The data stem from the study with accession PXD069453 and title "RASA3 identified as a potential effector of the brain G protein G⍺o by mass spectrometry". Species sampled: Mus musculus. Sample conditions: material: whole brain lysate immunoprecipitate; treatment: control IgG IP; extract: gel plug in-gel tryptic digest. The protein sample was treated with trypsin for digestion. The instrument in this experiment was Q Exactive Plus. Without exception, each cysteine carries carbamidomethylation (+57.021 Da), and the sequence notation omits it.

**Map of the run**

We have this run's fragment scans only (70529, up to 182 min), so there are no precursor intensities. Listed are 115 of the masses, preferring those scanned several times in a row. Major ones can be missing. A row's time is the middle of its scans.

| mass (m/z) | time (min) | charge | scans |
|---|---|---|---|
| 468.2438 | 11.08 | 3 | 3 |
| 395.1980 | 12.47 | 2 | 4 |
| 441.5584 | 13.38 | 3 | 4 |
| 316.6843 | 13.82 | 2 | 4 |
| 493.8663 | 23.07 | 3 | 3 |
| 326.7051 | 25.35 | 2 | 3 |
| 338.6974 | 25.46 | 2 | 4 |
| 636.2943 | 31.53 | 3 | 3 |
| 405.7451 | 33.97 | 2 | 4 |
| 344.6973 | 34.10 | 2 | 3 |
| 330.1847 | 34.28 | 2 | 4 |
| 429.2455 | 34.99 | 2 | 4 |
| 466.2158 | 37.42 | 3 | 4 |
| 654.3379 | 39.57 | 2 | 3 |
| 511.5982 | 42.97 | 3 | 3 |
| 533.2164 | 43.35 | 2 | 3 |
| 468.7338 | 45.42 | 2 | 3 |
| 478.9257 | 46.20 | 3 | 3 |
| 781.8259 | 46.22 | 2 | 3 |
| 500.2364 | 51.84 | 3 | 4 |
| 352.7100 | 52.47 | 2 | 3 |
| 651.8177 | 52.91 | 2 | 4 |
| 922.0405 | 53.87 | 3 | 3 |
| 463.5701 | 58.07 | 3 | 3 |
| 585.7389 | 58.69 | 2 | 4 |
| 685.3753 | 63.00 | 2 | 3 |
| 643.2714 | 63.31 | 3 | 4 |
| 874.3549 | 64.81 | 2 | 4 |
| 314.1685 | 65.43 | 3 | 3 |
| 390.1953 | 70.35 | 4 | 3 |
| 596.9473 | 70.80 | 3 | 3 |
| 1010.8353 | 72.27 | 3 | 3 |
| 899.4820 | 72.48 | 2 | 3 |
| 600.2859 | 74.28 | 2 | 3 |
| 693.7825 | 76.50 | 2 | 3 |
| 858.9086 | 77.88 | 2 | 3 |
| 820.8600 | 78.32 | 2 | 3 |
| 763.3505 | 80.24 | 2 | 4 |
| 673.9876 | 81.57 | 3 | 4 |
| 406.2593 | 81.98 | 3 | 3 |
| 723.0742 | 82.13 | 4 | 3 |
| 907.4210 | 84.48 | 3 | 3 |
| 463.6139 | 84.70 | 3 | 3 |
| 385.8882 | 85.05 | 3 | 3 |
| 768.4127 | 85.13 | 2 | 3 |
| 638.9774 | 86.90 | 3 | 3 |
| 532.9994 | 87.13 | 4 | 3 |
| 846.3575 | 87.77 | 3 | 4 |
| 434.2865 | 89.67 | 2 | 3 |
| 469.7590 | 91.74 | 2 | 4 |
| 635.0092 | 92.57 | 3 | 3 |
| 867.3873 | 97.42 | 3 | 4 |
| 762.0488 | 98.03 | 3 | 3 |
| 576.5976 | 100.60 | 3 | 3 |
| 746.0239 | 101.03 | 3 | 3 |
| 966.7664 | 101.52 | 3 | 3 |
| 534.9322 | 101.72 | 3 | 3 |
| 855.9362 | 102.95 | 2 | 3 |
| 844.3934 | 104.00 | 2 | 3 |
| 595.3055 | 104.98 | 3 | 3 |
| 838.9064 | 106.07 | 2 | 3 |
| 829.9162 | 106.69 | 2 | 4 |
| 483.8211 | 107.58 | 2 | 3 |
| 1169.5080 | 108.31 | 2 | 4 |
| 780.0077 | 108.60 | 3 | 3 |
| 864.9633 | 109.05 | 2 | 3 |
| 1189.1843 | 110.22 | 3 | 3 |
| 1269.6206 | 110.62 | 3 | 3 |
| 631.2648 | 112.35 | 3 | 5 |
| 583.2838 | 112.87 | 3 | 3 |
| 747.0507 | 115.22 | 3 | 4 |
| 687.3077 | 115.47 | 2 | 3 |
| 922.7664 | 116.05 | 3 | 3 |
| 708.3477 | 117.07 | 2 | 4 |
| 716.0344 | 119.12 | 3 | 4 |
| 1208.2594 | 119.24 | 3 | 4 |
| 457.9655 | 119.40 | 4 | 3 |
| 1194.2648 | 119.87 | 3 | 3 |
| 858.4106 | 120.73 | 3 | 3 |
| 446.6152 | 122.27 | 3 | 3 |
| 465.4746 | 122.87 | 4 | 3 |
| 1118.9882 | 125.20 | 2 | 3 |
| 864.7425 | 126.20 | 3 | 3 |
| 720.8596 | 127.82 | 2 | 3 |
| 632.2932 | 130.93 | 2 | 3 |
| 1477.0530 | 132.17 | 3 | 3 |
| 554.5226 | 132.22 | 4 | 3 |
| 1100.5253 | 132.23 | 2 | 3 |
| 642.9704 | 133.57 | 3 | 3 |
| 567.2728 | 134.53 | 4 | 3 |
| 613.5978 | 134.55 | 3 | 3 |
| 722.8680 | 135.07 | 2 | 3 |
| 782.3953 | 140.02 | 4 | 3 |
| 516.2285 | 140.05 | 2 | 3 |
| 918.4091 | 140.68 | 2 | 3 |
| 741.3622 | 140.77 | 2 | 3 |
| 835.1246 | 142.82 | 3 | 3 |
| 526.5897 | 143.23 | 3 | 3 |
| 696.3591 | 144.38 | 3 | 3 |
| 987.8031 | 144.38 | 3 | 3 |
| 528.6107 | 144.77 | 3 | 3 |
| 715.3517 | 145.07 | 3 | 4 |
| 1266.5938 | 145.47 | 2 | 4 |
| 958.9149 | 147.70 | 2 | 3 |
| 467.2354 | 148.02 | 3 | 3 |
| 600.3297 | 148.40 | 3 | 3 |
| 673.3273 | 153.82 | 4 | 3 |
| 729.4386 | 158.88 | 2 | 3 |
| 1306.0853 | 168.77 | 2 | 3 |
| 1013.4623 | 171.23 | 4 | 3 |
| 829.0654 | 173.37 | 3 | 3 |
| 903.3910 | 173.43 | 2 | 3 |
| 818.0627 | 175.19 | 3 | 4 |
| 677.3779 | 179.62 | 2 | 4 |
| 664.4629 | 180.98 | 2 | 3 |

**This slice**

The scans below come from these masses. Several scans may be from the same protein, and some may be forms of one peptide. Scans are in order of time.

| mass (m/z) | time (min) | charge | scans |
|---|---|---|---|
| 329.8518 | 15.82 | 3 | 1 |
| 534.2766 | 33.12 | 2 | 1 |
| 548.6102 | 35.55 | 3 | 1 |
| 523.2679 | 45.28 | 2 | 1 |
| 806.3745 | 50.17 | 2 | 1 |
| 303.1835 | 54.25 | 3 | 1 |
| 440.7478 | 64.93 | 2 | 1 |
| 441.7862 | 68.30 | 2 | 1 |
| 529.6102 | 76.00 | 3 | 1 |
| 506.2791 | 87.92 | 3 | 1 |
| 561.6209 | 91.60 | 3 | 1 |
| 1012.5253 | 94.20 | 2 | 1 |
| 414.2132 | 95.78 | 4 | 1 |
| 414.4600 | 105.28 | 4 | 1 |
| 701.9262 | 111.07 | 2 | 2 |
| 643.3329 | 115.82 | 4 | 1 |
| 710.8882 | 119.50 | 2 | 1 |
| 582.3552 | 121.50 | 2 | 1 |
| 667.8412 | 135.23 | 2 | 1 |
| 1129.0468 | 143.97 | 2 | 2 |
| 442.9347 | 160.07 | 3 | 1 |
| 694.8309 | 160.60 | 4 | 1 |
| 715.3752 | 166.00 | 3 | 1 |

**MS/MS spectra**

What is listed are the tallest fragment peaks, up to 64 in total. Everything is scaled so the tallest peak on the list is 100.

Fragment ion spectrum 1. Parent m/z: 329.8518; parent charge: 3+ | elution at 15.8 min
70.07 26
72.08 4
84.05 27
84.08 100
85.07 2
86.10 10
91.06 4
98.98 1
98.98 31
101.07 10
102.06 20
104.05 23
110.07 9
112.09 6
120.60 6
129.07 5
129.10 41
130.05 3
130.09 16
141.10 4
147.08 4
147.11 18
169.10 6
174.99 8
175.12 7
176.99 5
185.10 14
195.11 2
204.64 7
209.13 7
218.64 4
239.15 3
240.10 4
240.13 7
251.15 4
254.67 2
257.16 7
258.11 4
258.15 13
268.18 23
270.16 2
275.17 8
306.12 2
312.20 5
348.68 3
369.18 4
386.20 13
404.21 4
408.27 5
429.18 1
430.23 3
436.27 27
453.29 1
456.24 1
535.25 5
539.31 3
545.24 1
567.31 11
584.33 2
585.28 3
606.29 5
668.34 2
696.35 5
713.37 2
Fragment matches: 147.11 -> y1 +K | 275.17 -> y2 +Q | 404.21 -> y3 +E | 535.25 -> y4 +M | 606.29 -> y5 +A | 430.23 -> y7 2+ +RP | 453.29 -> b4 | 584.33 -> b5 +M | 129.10 -> y1-H2O | 130.09 -> y1-NH3 | 257.16 -> y2-H2O | 258.15 -> y2-NH3 | 386.20 -> y3-H2O | 268.18 -> b2-NH3 | 436.27 -> b4-NH3 | 218.64 -> b4-NH3 2+ | 567.31 -> b5-NH3 | 696.35 -> b6-NH3 | 348.68 -> b6-NH3 2+ | 429.18 -> internal-PAME | 456.24 -> internal-RPAM | 70.07 -> imm P | 84.05 -> imm E-H2O | 84.08 -> imm K-NH3 | 101.07 -> imm Q | 102.06 -> imm E | 104.05 -> imm M | 112.09 -> imm R-NH3
Proposed peptides:
* KRPAMEQK, 99%

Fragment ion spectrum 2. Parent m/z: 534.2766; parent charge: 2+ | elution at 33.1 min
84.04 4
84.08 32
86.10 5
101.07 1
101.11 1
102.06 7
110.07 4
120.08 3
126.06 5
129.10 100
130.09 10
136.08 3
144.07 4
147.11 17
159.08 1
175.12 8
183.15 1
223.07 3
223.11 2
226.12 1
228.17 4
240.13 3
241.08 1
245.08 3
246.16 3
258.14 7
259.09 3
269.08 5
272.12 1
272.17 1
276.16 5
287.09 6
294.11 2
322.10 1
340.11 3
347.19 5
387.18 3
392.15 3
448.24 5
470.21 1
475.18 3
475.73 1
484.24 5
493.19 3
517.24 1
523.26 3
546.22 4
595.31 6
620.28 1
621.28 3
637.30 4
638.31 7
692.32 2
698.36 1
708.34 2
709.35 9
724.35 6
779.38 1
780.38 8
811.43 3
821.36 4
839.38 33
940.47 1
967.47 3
Fragment matches: -
Proposed peptides: none found

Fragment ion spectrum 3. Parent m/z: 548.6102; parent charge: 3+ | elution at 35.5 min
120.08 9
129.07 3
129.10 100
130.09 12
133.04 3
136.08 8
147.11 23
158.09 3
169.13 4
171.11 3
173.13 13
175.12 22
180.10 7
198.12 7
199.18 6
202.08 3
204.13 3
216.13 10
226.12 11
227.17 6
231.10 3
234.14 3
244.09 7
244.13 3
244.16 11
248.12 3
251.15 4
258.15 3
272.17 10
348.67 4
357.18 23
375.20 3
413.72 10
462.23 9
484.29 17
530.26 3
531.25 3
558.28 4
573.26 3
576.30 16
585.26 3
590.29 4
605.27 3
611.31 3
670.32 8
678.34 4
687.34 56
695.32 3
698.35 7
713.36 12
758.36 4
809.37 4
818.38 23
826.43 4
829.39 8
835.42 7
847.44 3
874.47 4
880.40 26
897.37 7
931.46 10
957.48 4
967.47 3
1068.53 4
Fragment matches: 147.11 -> y1 +K | 375.20 -> y3 +NN | 462.23 -> y4 +S | 590.29 -> y5 +Q | 687.34 -> y6 +P | 818.38 -> y7 +M | 931.46 -> y8 +L | 1068.53 -> y9 +H | 758.36 -> y14 2+ | 216.13 -> b2 +KS | 576.30 -> b6 | 713.36 -> b7 +H | 357.18 -> b7 2+ | 826.43 -> b8 +L | 413.72 -> b8 2+ | 957.48 -> b9 +M | 129.10 -> y1-H2O | 130.09 -> y1-NH3 | 244.13 -> y2-NH3 | 573.26 -> y5-NH3 | 670.32 -> y6-NH3 | 198.12 -> b2-H2O | 558.28 -> b6-H2O | 348.67 -> b7-NH3 2+ | 202.08 -> internal-SN | 226.12 -> internal-PQ | 251.15 -> internal-HL
Proposed peptides:
* KSSSSVHLMPQSNNK, 99%

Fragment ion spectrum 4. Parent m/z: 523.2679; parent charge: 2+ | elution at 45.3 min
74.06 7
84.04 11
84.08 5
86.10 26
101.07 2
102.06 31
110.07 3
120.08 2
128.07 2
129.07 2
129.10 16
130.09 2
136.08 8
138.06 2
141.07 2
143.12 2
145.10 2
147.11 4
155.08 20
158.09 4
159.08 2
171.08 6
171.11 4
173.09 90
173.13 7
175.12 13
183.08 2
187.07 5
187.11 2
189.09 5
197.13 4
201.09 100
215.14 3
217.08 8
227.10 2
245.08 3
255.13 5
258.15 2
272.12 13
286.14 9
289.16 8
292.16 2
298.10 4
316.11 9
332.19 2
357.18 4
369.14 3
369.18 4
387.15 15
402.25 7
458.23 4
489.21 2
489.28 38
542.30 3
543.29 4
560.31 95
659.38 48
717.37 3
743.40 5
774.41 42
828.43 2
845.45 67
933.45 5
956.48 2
Fragment matches: 175.12 -> y1 +R | 289.16 -> y2 +N | 402.25 -> y3 +L | 489.28 -> y4 +S | 560.31 -> y5 +A | 659.38 -> y6 +V | 774.41 -> y7 +D | 845.45 -> y8 +A | 201.09 -> b2 +AE | 272.12 -> b3 +A | 387.15 -> b4 +D | 158.09 -> y1-NH3 | 542.30 -> y5-H2O | 543.29 -> y5-NH3 | 828.43 -> y8-NH3 | 956.48 -> y9-H2O | 183.08 -> b2-H2O | 369.14 -> b4-H2O | 173.09 -> a2 | 141.07 -> internal-AS-H2O | 143.12 -> internal-VA-CO | 159.08 -> internal-AS | 171.11 -> internal-VA | 187.07 -> internal-AD | 258.15 -> internal-VAS | 286.14 -> internal-ADV | 298.10 -> internal-EAD-H2O | 316.11 -> internal-EAD | 357.18 -> internal-ADVA | 84.04 -> imm E-H2O | 86.10 -> imm L/I | 102.06 -> imm E
Proposed peptides:
* AEADVASLNR, 99%

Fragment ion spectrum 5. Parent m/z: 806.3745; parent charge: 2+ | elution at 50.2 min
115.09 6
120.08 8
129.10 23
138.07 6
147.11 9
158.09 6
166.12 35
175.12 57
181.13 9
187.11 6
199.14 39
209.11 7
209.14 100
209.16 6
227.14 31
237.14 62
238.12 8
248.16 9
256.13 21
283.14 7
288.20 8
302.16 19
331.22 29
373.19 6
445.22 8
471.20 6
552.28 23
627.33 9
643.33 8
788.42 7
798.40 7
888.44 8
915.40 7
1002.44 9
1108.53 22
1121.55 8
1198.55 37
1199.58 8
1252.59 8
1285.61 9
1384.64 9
Fragment matches: 175.12 -> y1 +R | 915.40 -> y8 | 1002.44 -> y9 +S | 1198.55 -> y11 +PV | 1285.61 -> y12 +S | 256.13 -> b3 +ASP | 158.09 -> y1-NH3 | 238.12 -> b3-H2O
Proposed peptides:
* ASPASPVSPSDCPSPR, 80%

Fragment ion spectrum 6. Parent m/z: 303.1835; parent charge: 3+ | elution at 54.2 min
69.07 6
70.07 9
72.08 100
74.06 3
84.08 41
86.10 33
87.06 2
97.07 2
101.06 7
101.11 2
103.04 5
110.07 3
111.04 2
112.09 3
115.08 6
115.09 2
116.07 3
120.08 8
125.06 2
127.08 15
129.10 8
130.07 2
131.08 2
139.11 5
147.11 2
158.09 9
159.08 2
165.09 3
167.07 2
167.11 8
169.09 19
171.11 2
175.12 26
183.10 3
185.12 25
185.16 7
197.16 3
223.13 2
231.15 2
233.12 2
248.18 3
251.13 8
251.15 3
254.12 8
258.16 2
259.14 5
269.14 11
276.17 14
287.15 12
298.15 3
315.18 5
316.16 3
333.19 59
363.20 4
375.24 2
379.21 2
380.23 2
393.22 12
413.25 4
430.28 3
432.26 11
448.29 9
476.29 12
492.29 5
Fragment matches: 175.12 -> y1 +R | 333.19 -> y3 +GT | 432.26 -> y4 +V | 276.17 -> b2 +KF | 363.20 -> b3 +S | 476.29 -> b4 +I | 158.09 -> y1-NH3 | 315.18 -> y3-H2O | 316.16 -> y3-NH3 | 258.16 -> b2-H2O | 259.14 -> b2-NH3 | 101.11 -> a1 | 248.18 -> a2 | 448.29 -> a4 | 131.08 -> internal-GT-CO | 159.08 -> internal-GT | 72.08 -> imm V | 74.06 -> imm T | 84.08 -> imm K-NH3 | 86.10 -> imm L/I | 112.09 -> imm R-NH3 | 120.08 -> imm F
Proposed peptides:
* KFSIVGTR, 95%

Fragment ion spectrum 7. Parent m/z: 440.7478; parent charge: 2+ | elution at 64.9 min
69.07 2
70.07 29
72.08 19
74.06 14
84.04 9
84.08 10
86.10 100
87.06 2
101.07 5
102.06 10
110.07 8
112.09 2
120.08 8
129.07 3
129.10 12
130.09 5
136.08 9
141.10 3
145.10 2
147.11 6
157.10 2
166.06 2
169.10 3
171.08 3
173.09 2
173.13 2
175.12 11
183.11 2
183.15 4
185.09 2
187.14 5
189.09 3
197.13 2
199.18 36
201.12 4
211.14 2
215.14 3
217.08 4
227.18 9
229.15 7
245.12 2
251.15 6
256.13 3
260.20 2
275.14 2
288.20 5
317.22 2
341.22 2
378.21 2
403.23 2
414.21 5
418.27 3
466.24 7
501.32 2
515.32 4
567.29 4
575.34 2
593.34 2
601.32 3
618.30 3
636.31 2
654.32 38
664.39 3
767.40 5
Fragment matches: 175.12 -> y1 +R | 466.24 -> y4 +GFS | 567.29 -> y5 +T | 654.32 -> y6 +S | 767.40 -> y7 +L | 227.18 -> b2 +LL | 245.12 -> y2-NH3 | 275.14 -> y5-H2O 2+ | 636.31 -> y6-H2O | 199.18 -> a2 | 171.08 -> internal-ST-H2O | 173.13 -> internal-LS-CO | 183.11 -> internal-LS-H2O | 189.09 -> internal-ST | 201.12 -> internal-LS | 74.06 -> imm T | 86.10 -> imm L/I | 112.09 -> imm R-NH3 | 120.08 -> imm F
Proposed peptides:
* LLSTGFSR, 99%

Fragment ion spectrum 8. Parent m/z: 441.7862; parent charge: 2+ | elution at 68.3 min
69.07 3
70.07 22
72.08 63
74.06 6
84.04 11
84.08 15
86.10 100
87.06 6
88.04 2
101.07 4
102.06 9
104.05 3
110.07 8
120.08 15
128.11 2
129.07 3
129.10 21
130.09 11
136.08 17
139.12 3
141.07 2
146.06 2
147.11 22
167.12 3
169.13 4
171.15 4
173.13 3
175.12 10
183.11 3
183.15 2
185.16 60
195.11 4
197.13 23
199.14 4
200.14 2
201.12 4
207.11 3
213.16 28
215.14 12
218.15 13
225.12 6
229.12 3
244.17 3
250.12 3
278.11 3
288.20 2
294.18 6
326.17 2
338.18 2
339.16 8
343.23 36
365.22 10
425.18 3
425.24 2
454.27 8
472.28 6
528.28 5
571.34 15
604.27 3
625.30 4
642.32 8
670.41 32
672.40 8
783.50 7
Fragment matches: 147.11 -> y1 +K | 343.23 -> y3 +PV | 472.28 -> y4 +E | 571.34 -> y5 +V | 670.41 -> y6 +V | 783.50 -> y7 +L | 213.16 -> b2 +VL | 129.10 -> y1-H2O | 130.09 -> y1-NH3 | 454.27 -> y4-H2O | 185.16 -> a2 | 169.13 -> internal-PV-CO | 171.15 -> internal-VV-CO | 197.13 -> internal-PV | 199.14 -> internal-VV | 201.12 -> internal-VE-CO | 229.12 -> internal-VE | 326.17 -> internal-VEP | 425.24 -> internal-VVEP | 70.07 -> imm P | 72.08 -> imm V | 84.04 -> imm E-H2O | 84.08 -> imm K-NH3 | 86.10 -> imm L/I | 102.06 -> imm E
Proposed peptides:
* VLVVEPVK, 99%

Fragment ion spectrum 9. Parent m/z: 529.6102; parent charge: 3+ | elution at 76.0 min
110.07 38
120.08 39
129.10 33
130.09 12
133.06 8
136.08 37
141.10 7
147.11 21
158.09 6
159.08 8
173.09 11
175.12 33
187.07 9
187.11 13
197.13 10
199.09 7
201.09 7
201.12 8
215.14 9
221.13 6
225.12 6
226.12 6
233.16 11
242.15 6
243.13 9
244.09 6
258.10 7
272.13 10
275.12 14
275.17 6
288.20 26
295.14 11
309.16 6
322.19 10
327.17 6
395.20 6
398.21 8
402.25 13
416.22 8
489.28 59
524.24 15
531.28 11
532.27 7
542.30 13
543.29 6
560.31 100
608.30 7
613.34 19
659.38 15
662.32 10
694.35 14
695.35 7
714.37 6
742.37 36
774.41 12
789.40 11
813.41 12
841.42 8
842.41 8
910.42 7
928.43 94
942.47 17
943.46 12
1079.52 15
Against scan 4, this peptide measures about 541.29 Da heavier. Shared peaks include that scan's y1, y3, y4, y5, y6 and y7. Shifted by that mass: that scan's b2 to 742.37 (b6 here), b3 to 813.41 (b7 here), b4 to 928.43 (b8 here).
Fragment matches: 175.12 -> y1 +R | 402.25 -> y3 +LN | 489.28 -> y4 +S | 560.31 -> y5 +A | 659.38 -> y6 +V | 774.41 -> y7 +D | 221.13 -> b3 2+ +(ac)-LRE | 742.37 -> b6 +TAE | 813.41 -> b7 +A | 928.43 -> b8 +D | 158.09 -> y1-NH3 | 272.13 -> y2-NH3 | 543.29 -> y5-NH3 | 910.42 -> b8-H2O | 714.37 -> a6 | 159.08 -> internal-AS | 173.09 -> internal-TA | 187.07 -> internal-AD | 201.09 -> internal-AE | 201.12 -> internal-SL
Proposed peptides:
* (ac)-LRETAEADVASLNR, 75%

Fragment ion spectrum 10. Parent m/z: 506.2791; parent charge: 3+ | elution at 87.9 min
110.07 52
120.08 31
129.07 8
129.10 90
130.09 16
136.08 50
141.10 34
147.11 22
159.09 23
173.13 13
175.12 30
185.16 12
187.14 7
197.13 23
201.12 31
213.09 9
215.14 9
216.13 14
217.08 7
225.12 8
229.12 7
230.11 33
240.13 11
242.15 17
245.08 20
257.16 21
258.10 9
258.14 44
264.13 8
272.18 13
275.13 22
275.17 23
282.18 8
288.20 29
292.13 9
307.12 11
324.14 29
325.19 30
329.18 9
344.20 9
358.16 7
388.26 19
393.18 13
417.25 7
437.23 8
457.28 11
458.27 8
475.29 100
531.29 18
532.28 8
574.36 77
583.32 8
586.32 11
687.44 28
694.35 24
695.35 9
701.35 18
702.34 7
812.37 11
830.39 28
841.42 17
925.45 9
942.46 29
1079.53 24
Fragment matches: 147.11 -> y1 +K | 275.17 -> y2 +Q | 388.26 -> y3 +L | 475.29 -> y4 +S | 574.36 -> y5 +V | 687.44 -> y6 +L | 216.13 -> b2 +SK | 344.20 -> b3 +Q | 457.28 -> b4 +L | 586.32 -> b5 +E | 701.35 -> b6 +D | 830.39 -> b7 +E | 129.10 -> y1-H2O | 130.09 -> y1-NH3 | 257.16 -> y2-H2O | 258.14 -> y2-NH3 | 458.27 -> y4-NH3 | 812.37 -> b7-H2O | 329.18 -> internal-SLQ | 358.16 -> internal-LED
Proposed peptides:
* SKQLEDELVSLQK, 99%

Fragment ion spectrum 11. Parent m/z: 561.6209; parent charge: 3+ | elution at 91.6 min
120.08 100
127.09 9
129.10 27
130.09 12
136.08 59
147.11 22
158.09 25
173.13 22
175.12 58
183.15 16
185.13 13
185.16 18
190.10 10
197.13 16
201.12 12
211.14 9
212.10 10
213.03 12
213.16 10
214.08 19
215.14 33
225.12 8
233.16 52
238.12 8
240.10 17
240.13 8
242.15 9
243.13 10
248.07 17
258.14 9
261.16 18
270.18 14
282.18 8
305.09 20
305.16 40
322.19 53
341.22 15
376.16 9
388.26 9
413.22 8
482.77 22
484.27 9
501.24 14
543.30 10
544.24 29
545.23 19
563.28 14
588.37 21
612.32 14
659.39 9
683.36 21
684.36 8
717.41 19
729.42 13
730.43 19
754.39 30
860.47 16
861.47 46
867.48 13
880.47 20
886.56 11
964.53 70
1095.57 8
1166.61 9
Fragment matches: 175.12 -> y1 +R | 413.22 -> y3 +TH | 484.27 -> y4 +A | 612.32 -> y5 +Q | 683.36 -> y6 +A | 754.39 -> y7 +A | 867.48 -> y8 +L | 964.53 -> y9 +P | 482.77 -> y9 2+ | 1095.57 -> y10 +M | 1166.61 -> y11 +A | 248.07 -> b2 +SC | 305.09 -> b3 +G | 158.09 -> y1-NH3 | 270.18 -> internal-GVI | 282.18 -> internal-PLA | 341.22 -> internal-GVIA
Proposed peptides:
* SCGVIAMPLAAQATHR, 99%

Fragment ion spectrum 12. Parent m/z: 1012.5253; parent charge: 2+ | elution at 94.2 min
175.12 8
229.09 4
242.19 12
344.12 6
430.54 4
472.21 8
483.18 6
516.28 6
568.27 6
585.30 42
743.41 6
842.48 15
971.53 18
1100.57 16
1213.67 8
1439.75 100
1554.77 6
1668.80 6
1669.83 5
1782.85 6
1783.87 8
Fragment matches: 175.12 -> y1 +R | 516.28 -> y4 +NNI | 743.41 -> y6 +NL | 842.48 -> y7 +V | 971.53 -> y8 +E | 1100.57 -> y9 +E | 1213.67 -> y10 +L | 1439.75 -> y12 +PE | 1554.77 -> y13 +D | 1668.80 -> y14 +N | 1782.85 -> y15 +N | 242.19 -> b2 +IK | 585.30 -> b5 +NND | 568.27 -> b5-NH3 | 229.09 -> internal-NN | 344.12 -> internal-NND | 472.21 -> internal-KNND
Proposed peptides:
* IKNNDPELEEVNLNNIR, 99%

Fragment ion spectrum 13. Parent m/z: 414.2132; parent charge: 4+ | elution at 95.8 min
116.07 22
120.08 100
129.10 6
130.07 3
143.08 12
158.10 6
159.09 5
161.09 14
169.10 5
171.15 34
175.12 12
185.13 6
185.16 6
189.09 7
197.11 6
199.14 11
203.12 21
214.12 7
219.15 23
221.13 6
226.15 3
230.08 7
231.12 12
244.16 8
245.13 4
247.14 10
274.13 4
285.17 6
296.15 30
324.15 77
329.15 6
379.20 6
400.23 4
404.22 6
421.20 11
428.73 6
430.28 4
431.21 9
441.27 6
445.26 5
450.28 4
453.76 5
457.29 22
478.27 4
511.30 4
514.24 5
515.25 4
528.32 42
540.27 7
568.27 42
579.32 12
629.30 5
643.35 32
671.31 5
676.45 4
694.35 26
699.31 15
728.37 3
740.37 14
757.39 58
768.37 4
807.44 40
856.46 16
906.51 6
Fragment matches: 244.16 -> y2 +PK | 457.29 -> y4 +GR | 528.32 -> y5 +A | 643.35 -> y6 +D | 757.39 -> y7 +N | 379.20 -> y7 2+ | 856.46 -> y8 +V | 428.73 -> y8 2+ | 478.27 -> y9 2+ +V | 324.15 -> b2 +HW | 421.20 -> b3 +P | 568.27 -> b4 +F | 699.31 -> b5 +M | 129.10 -> y1-H2O | 226.15 -> y2-H2O | 511.30 -> y5-NH3 | 740.37 -> y7-NH3 | 296.15 -> a2 | 540.27 -> a4 | 671.31 -> a5 | 171.15 -> internal-VV-CO | 199.14 -> internal-VV | 203.12 -> internal-MV-CO | 214.12 -> internal-VN | 230.08 -> internal-ND | 231.12 -> internal-MV | 245.13 -> internal-PF | 285.17 -> internal-AGR | 329.15 -> internal-VND | 431.21 -> internal-WPF | 120.08 -> imm F | 159.09 -> imm W
Proposed peptides:
* HWPFMVVNDAGRPK, 99%

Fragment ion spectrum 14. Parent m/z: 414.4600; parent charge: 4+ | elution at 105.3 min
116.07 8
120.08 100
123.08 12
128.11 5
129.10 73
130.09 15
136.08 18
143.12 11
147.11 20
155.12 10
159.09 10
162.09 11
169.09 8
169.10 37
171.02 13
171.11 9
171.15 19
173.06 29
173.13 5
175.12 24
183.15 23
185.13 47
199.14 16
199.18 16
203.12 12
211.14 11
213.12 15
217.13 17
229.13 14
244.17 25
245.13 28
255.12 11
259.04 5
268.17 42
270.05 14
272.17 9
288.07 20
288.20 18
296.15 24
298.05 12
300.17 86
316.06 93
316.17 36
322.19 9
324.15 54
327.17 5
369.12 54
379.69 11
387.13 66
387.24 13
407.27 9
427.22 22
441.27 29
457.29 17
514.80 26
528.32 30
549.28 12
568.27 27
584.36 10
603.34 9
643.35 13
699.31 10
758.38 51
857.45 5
Against scan 13, the neutral mass is about 0.99 Da heavier. Recurring here: that scan's b2, b4, b5, y2, y4, y5 and y6. Moved by the same mass, divided by the ion's charge: scan 13's y7 to 758.38, y7 2+ to 379.69, y8 to 857.45.
Fragment matches: 147.11 -> y1 +K | 244.17 -> y2 +P | 457.29 -> y4 +GR | 528.32 -> y5 +A | 643.35 -> y6 +D | 322.19 -> y6 2+ | 758.38 -> y7 +N(deam) | 379.69 -> y7 2+ | 857.45 -> y8 +V | 324.15 -> b2 +HW | 568.27 -> b4 +PF | 699.31 -> b5 +M | 129.10 -> y1-H2O | 130.09 -> y1-NH3 | 296.15 -> a2 | 120.08 -> imm F | 159.09 -> imm W
Proposed peptides:
* HWPFMVVN(deam)DAGRPK, 90%

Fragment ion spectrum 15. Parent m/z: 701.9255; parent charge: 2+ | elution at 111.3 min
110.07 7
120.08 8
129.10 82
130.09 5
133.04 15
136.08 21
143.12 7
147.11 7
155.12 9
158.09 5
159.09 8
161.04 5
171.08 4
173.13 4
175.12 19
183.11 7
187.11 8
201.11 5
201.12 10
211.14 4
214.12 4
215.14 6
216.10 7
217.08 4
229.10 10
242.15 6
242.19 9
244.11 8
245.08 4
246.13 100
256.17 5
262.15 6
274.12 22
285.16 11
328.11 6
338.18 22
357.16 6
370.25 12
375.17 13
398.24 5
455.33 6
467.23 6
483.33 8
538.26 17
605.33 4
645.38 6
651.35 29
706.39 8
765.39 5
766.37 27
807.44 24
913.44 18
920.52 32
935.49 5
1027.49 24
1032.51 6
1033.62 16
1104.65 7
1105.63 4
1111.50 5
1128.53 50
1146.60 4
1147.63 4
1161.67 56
Fragment matches: 175.12 -> y1 +R | 262.15 -> y2 +S | 706.39 -> y6 | 807.44 -> y7 +T | 920.52 -> y8 +L | 1033.62 -> y9 +I | 1104.65 -> y10 +A | 1161.67 -> y11 +G | 645.38 -> y12 2+ +K | 242.19 -> b2 +LK | 370.25 -> b4 +GA | 483.33 -> b5 +I | 158.09 -> y1-NH3 | 455.33 -> a5 | 242.15 -> internal-GAI
Proposed peptides:
* LKGAILTTMLVSR, 99%

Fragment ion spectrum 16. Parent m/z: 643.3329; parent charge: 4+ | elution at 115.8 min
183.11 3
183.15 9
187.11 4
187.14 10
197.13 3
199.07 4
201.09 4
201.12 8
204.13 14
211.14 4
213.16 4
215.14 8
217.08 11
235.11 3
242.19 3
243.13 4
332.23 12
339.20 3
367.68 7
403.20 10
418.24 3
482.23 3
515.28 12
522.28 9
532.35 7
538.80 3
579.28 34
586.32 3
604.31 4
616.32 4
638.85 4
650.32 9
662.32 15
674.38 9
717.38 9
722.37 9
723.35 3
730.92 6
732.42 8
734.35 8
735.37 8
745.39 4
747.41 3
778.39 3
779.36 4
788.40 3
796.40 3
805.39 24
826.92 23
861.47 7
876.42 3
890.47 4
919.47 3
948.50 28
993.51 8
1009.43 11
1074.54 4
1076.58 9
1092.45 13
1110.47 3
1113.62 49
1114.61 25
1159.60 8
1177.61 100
Fragment matches: 204.13 -> y2 +GK | 332.23 -> y3 +K | 532.35 -> y5 +SL | 732.42 -> y7 +AE | 861.47 -> y8 +E | 948.50 -> y9 +S | 1076.58 -> y10 +K | 538.80 -> y10 2+ | 638.85 -> y12 2+ +SL | 674.38 -> y13 2+ +A | 730.92 -> y14 2+ +L | 1009.43 -> b9 | 1110.47 -> b10 +T | 482.23 -> b5-H2O | 1092.45 -> b10-H2O | 187.11 -> a2
Proposed peptides:
* (ac)-ATDGLHENETLASLKSEAESLKGK, 25%

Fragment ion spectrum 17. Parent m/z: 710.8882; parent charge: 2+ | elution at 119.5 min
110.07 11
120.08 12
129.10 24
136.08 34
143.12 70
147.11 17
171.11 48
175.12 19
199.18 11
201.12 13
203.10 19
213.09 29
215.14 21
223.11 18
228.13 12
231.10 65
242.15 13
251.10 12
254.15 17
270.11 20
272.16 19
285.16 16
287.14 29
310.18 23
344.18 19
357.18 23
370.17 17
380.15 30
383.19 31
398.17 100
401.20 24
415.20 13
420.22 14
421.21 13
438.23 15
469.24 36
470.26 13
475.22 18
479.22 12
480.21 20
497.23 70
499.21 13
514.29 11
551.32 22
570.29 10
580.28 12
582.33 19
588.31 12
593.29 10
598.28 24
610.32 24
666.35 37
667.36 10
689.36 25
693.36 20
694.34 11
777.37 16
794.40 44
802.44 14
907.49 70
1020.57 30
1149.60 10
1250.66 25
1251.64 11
Fragment matches: 147.11 -> y1 +K | 310.18 -> y2 +Y | 438.23 -> y3 +Q | 551.32 -> y4 +I | 666.35 -> y5 +D | 794.40 -> y6 +Q | 907.49 -> y7 +L | 1020.57 -> y8 +I | 1149.60 -> y9 +E | 1250.66 -> y10 +T | 171.11 -> b2 +AV | 272.16 -> b3 +T | 401.20 -> b4 +E | 514.29 -> b5 +I | 129.10 -> y1-H2O | 420.22 -> y3-H2O | 421.21 -> y3-NH3 | 777.37 -> y6-NH3 | 254.15 -> b3-H2O | 383.19 -> b4-H2O | 143.12 -> a2 | 344.18 -> internal-TEI | 357.18 -> internal-LQD | 470.26 -> internal-ILQD | 136.08 -> imm Y
Proposed peptides:
* AVTEILQDIQYK, 99%

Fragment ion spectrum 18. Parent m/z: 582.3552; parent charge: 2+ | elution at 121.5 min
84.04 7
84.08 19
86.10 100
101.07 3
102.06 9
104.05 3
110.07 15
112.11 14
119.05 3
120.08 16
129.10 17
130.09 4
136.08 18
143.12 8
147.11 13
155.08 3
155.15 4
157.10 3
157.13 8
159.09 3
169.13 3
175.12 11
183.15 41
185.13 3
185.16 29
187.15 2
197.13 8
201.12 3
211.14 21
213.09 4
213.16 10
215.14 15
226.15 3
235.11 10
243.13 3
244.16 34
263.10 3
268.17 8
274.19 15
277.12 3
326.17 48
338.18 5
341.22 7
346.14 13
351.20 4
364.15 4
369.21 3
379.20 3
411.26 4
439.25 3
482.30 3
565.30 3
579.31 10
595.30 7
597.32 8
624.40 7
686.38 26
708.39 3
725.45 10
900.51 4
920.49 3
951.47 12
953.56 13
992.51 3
Fragment matches: 147.11 -> y1 +K | 244.16 -> y2 +P | 624.40 -> y6 | 725.45 -> y7 +T | 953.56 -> y9 +DL | 211.14 -> b2 +(+26)-LA | 326.17 -> b3 +D | 439.25 -> b4 +L | 597.32 -> b6 +TG | 129.10 -> y1-H2O | 130.09 -> y1-NH3 | 226.15 -> y2-H2O | 411.26 -> y8-NH3 2+ | 579.31 -> b6-H2O | 112.11 -> a1 | 183.15 -> a2 | 155.08 -> internal-GP | 187.15 -> internal-LT-CO | 197.13 -> internal-LT-H2O | 215.14 -> internal-LT | 268.17 -> internal-GPI | 369.21 -> internal-LTGP | 84.08 -> imm K-NH3 | 86.10 -> imm L/I
Proposed peptides:
* (+26)-LADLTGPIIPK, 90%

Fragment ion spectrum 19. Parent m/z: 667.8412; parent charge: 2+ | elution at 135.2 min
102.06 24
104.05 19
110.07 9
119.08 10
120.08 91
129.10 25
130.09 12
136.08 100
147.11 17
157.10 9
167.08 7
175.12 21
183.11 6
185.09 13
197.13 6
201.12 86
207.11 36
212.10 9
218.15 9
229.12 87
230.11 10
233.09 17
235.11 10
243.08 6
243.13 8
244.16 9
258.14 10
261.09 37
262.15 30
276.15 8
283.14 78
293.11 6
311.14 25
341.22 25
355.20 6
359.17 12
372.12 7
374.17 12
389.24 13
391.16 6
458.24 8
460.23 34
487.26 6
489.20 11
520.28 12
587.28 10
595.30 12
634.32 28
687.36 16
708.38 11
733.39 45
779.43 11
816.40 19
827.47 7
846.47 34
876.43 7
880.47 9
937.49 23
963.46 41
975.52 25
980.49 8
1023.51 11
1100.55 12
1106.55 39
Fragment matches: 147.11 -> y1 +K | 276.15 -> y2 +E | 389.24 -> y3 +L | 520.28 -> y4 +M | 634.32 -> y5 +N | 733.39 -> y6 +V | 846.47 -> y7 +I | 975.52 -> y8 +E | 1106.55 -> y9 +M | 229.12 -> b2 +VE | 489.20 -> b4 +ME | 129.10 -> y1-H2O | 130.09 -> y1-NH3 | 258.14 -> y2-H2O | 201.12 -> a2 | 359.17 -> internal-NML | 374.17 -> internal-MEI | 458.24 -> internal-IVNM | 102.06 -> imm E | 104.05 -> imm M
Proposed peptides:
* VEMEIVNMLEK, 99%

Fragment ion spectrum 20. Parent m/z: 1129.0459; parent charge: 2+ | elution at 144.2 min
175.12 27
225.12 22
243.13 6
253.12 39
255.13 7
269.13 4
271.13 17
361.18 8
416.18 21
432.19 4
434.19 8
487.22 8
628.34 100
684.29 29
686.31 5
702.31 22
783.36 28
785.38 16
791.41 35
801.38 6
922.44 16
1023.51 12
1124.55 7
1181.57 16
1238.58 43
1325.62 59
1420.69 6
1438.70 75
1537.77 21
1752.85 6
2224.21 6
Fragment matches: -
Proposed peptides: unidentified

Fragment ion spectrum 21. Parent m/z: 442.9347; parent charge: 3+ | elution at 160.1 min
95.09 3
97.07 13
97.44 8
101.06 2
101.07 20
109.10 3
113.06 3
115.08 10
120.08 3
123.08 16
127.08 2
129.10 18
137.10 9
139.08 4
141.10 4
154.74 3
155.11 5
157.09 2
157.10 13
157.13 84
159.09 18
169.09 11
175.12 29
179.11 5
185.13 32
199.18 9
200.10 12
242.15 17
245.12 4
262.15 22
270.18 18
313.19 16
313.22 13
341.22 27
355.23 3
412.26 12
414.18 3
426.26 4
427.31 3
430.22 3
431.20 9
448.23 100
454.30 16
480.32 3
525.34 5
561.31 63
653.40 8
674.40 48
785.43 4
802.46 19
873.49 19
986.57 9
Fragment matches: 175.12 -> y1 +R | 262.15 -> y2 +S | 448.23 -> y3 +W | 561.31 -> y4 +I | 674.40 -> y5 +L | 802.46 -> y6 +Q | 873.49 -> y7 +A | 986.57 -> y8 +L | 185.13 -> b2 +AL | 242.15 -> b3 +G | 341.22 -> b4 +V | 454.30 -> b5 +L | 525.34 -> b6 +A | 653.40 -> b7 +Q | 245.12 -> y2-NH3 | 430.22 -> y3-H2O | 431.20 -> y3-NH3 | 785.43 -> y6-NH3 | 157.13 -> a2 | 313.22 -> a4 | 129.10 -> internal-GV-CO | 157.10 -> internal-GV | 200.10 -> internal-AQ | 270.18 -> internal-LGV | 313.19 -> internal-LAQ | 355.23 -> internal-QLI | 412.26 -> internal-VLAQ | 101.07 -> imm Q | 159.09 -> imm W
Proposed peptides:
* ALGVLAQLIWSR, 99%

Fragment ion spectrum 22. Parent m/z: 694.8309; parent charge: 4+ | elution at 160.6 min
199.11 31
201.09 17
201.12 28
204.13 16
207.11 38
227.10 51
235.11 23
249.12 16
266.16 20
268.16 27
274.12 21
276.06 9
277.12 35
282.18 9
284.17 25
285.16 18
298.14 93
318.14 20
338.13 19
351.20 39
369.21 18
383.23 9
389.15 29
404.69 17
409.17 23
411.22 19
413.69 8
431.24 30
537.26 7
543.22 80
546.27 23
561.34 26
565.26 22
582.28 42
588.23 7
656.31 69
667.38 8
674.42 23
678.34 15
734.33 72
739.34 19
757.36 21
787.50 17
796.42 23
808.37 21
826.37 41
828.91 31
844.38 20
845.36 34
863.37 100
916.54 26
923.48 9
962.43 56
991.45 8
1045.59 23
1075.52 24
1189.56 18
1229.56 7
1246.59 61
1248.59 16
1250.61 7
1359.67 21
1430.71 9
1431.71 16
Fragment matches: 284.17 -> y2 +HK | 431.24 -> y3 +F | 546.27 -> y4 +D | 734.33 -> y6 +GM | 863.37 -> y7 +E | 962.43 -> y8 +V | 1075.52 -> y9 +L | 1189.56 -> y10 +N | 1246.59 -> y11 +G | 1359.67 -> y12 +L | 1430.71 -> y13 +A | 828.91 -> y15 2+ +PE | 274.12 -> b2 +IC | 389.15 -> b3 +D | 543.22 -> b5 +PG | 656.31 -> b6 +L | 757.36 -> b7 +T | 844.38 -> b8 +S | 991.45 -> b9 +F | 266.16 -> y2-H2O | 845.36 -> y7-H2O | 1229.56 -> y11-NH3 | 739.34 -> b7-H2O | 826.37 -> b8-H2O | 199.11 -> internal-EP-CO | 201.09 -> internal-EA | 207.11 -> internal-SF-CO | 227.10 -> internal-EP | 235.11 -> internal-SF | 249.12 -> internal-FE-CO | 268.16 -> internal-PGL | 276.06 -> internal-CD | 277.12 -> internal-FE | 285.16 -> internal-LGN | 298.14 -> internal-PEA | 369.21 -> internal-PGLT | 411.22 -> internal-PEAL | 582.28 -> internal-PEALGN
Proposed peptides:
* ICDPGLTSFEPEALGNLVEGMDFHK, 99%

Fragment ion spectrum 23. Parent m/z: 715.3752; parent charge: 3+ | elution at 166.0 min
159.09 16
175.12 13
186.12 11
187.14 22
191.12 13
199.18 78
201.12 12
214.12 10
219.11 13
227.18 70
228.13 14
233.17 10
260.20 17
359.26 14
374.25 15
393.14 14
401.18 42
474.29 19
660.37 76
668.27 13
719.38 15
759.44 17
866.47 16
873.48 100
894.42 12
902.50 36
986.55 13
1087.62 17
Fragment matches: 260.20 -> y2 +LK | 359.26 -> y3 +V | 474.29 -> y4 +D | 660.37 -> y5 +W | 759.44 -> y6 +V | 873.48 -> y7 +N | 986.55 -> y8 +I | 1087.62 -> y9 +T | 227.18 -> b2 +LL | 374.25 -> b3 +F | 199.18 -> a2 | 186.12 -> internal-NV-CO | 191.12 -> internal-FA-CO | 214.12 -> internal-NV | 219.11 -> internal-FA | 228.13 -> internal-IN | 393.14 -> internal-YND | 401.18 -> internal-VWD | 159.09 -> imm W
Proposed peptides:
* LLFAGYNDYTINVWDVLK, 99%

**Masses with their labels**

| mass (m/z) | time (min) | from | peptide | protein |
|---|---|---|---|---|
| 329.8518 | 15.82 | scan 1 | KRPAMEQK | Tbc1d19 |
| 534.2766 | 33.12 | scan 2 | unknown | - |
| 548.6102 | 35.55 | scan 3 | KSSSSVHLMPQSNNK | Camk2g |
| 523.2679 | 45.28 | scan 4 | AEADVASLNR | Tpm1 (or a close relative) |
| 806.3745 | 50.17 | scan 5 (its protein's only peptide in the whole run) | ASPASPVSPSDCPSPR (uncertain) | Sash1, if the peptide is right (rests on one peptide) |
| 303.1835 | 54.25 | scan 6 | KFSIVGTR | Tmod1 |
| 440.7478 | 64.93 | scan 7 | LLSTGFSR | Coro6 |
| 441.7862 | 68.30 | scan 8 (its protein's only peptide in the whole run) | VLVVEPVK | Trappc14 (rests on one peptide) |
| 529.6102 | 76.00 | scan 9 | (ac)-LRETAEADVASLNR (uncertain) | a variant or close relative of Tpm1, if the peptide is right |
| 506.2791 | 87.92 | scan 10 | SKQLEDELVSLQK | Tpm1 |
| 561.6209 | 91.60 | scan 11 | SCGVIAMPLAAQATHR | Trappc10 |
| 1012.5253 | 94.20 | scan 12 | IKNNDPELEEVNLNNIR | Tmod1 |
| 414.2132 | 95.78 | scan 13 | HWPFMVVNDAGRPK | Hspa8 |
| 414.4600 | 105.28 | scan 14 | HWPFMVVN(deam)DAGRPK | Hspa8 |
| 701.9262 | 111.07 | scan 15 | LKGAILTTMLVSR | Camk2g |
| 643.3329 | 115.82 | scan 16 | (ac)-ATDGLHENETLASLKSEAESLKGK (only a guess) | Gnb5, if the peptide is right |
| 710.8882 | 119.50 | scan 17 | AVTEILQDIQYK | Ca8 |
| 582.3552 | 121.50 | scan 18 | (+26)-LADLTGPIIPK | Tmod1 |
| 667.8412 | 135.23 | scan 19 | VEMEIVNMLEK | Tmod1 |
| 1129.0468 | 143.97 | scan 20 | unknown | - |
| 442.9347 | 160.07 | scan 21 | ALGVLAQLIWSR | Cs |
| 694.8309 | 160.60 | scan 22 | ICDPGLTSFEPEALGNLVEGMDFHK | Camk2g |
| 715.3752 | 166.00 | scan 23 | LLFAGYNDYTINVWDVLK | Gnb5 |

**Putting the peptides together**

- Scans 3, 15 and 22: 3 peptides of Calcium/calmodulin-dependent protein kinase type II subunit gamma (Camk2g, Q923T9). These scans cover residues 300-312, 333-347 and 423-447 of its 529 residues.
- Scans 4 and 10: 2 peptides of Tropomyosin alpha-1 chain (Tpm1, P58771). These scans cover residues 36-48 and 81-90 of its 284 residues. 1 of the peptides could also come from a close relative. Scan 9 may belong here too.
- Scans 6, 12, 18 and 19: 4 peptides of Tropomodulin-1 (Tmod1, P49813). These scans cover residues 190-206, 228-235, 298-308 and 344-354 of its 359 residues.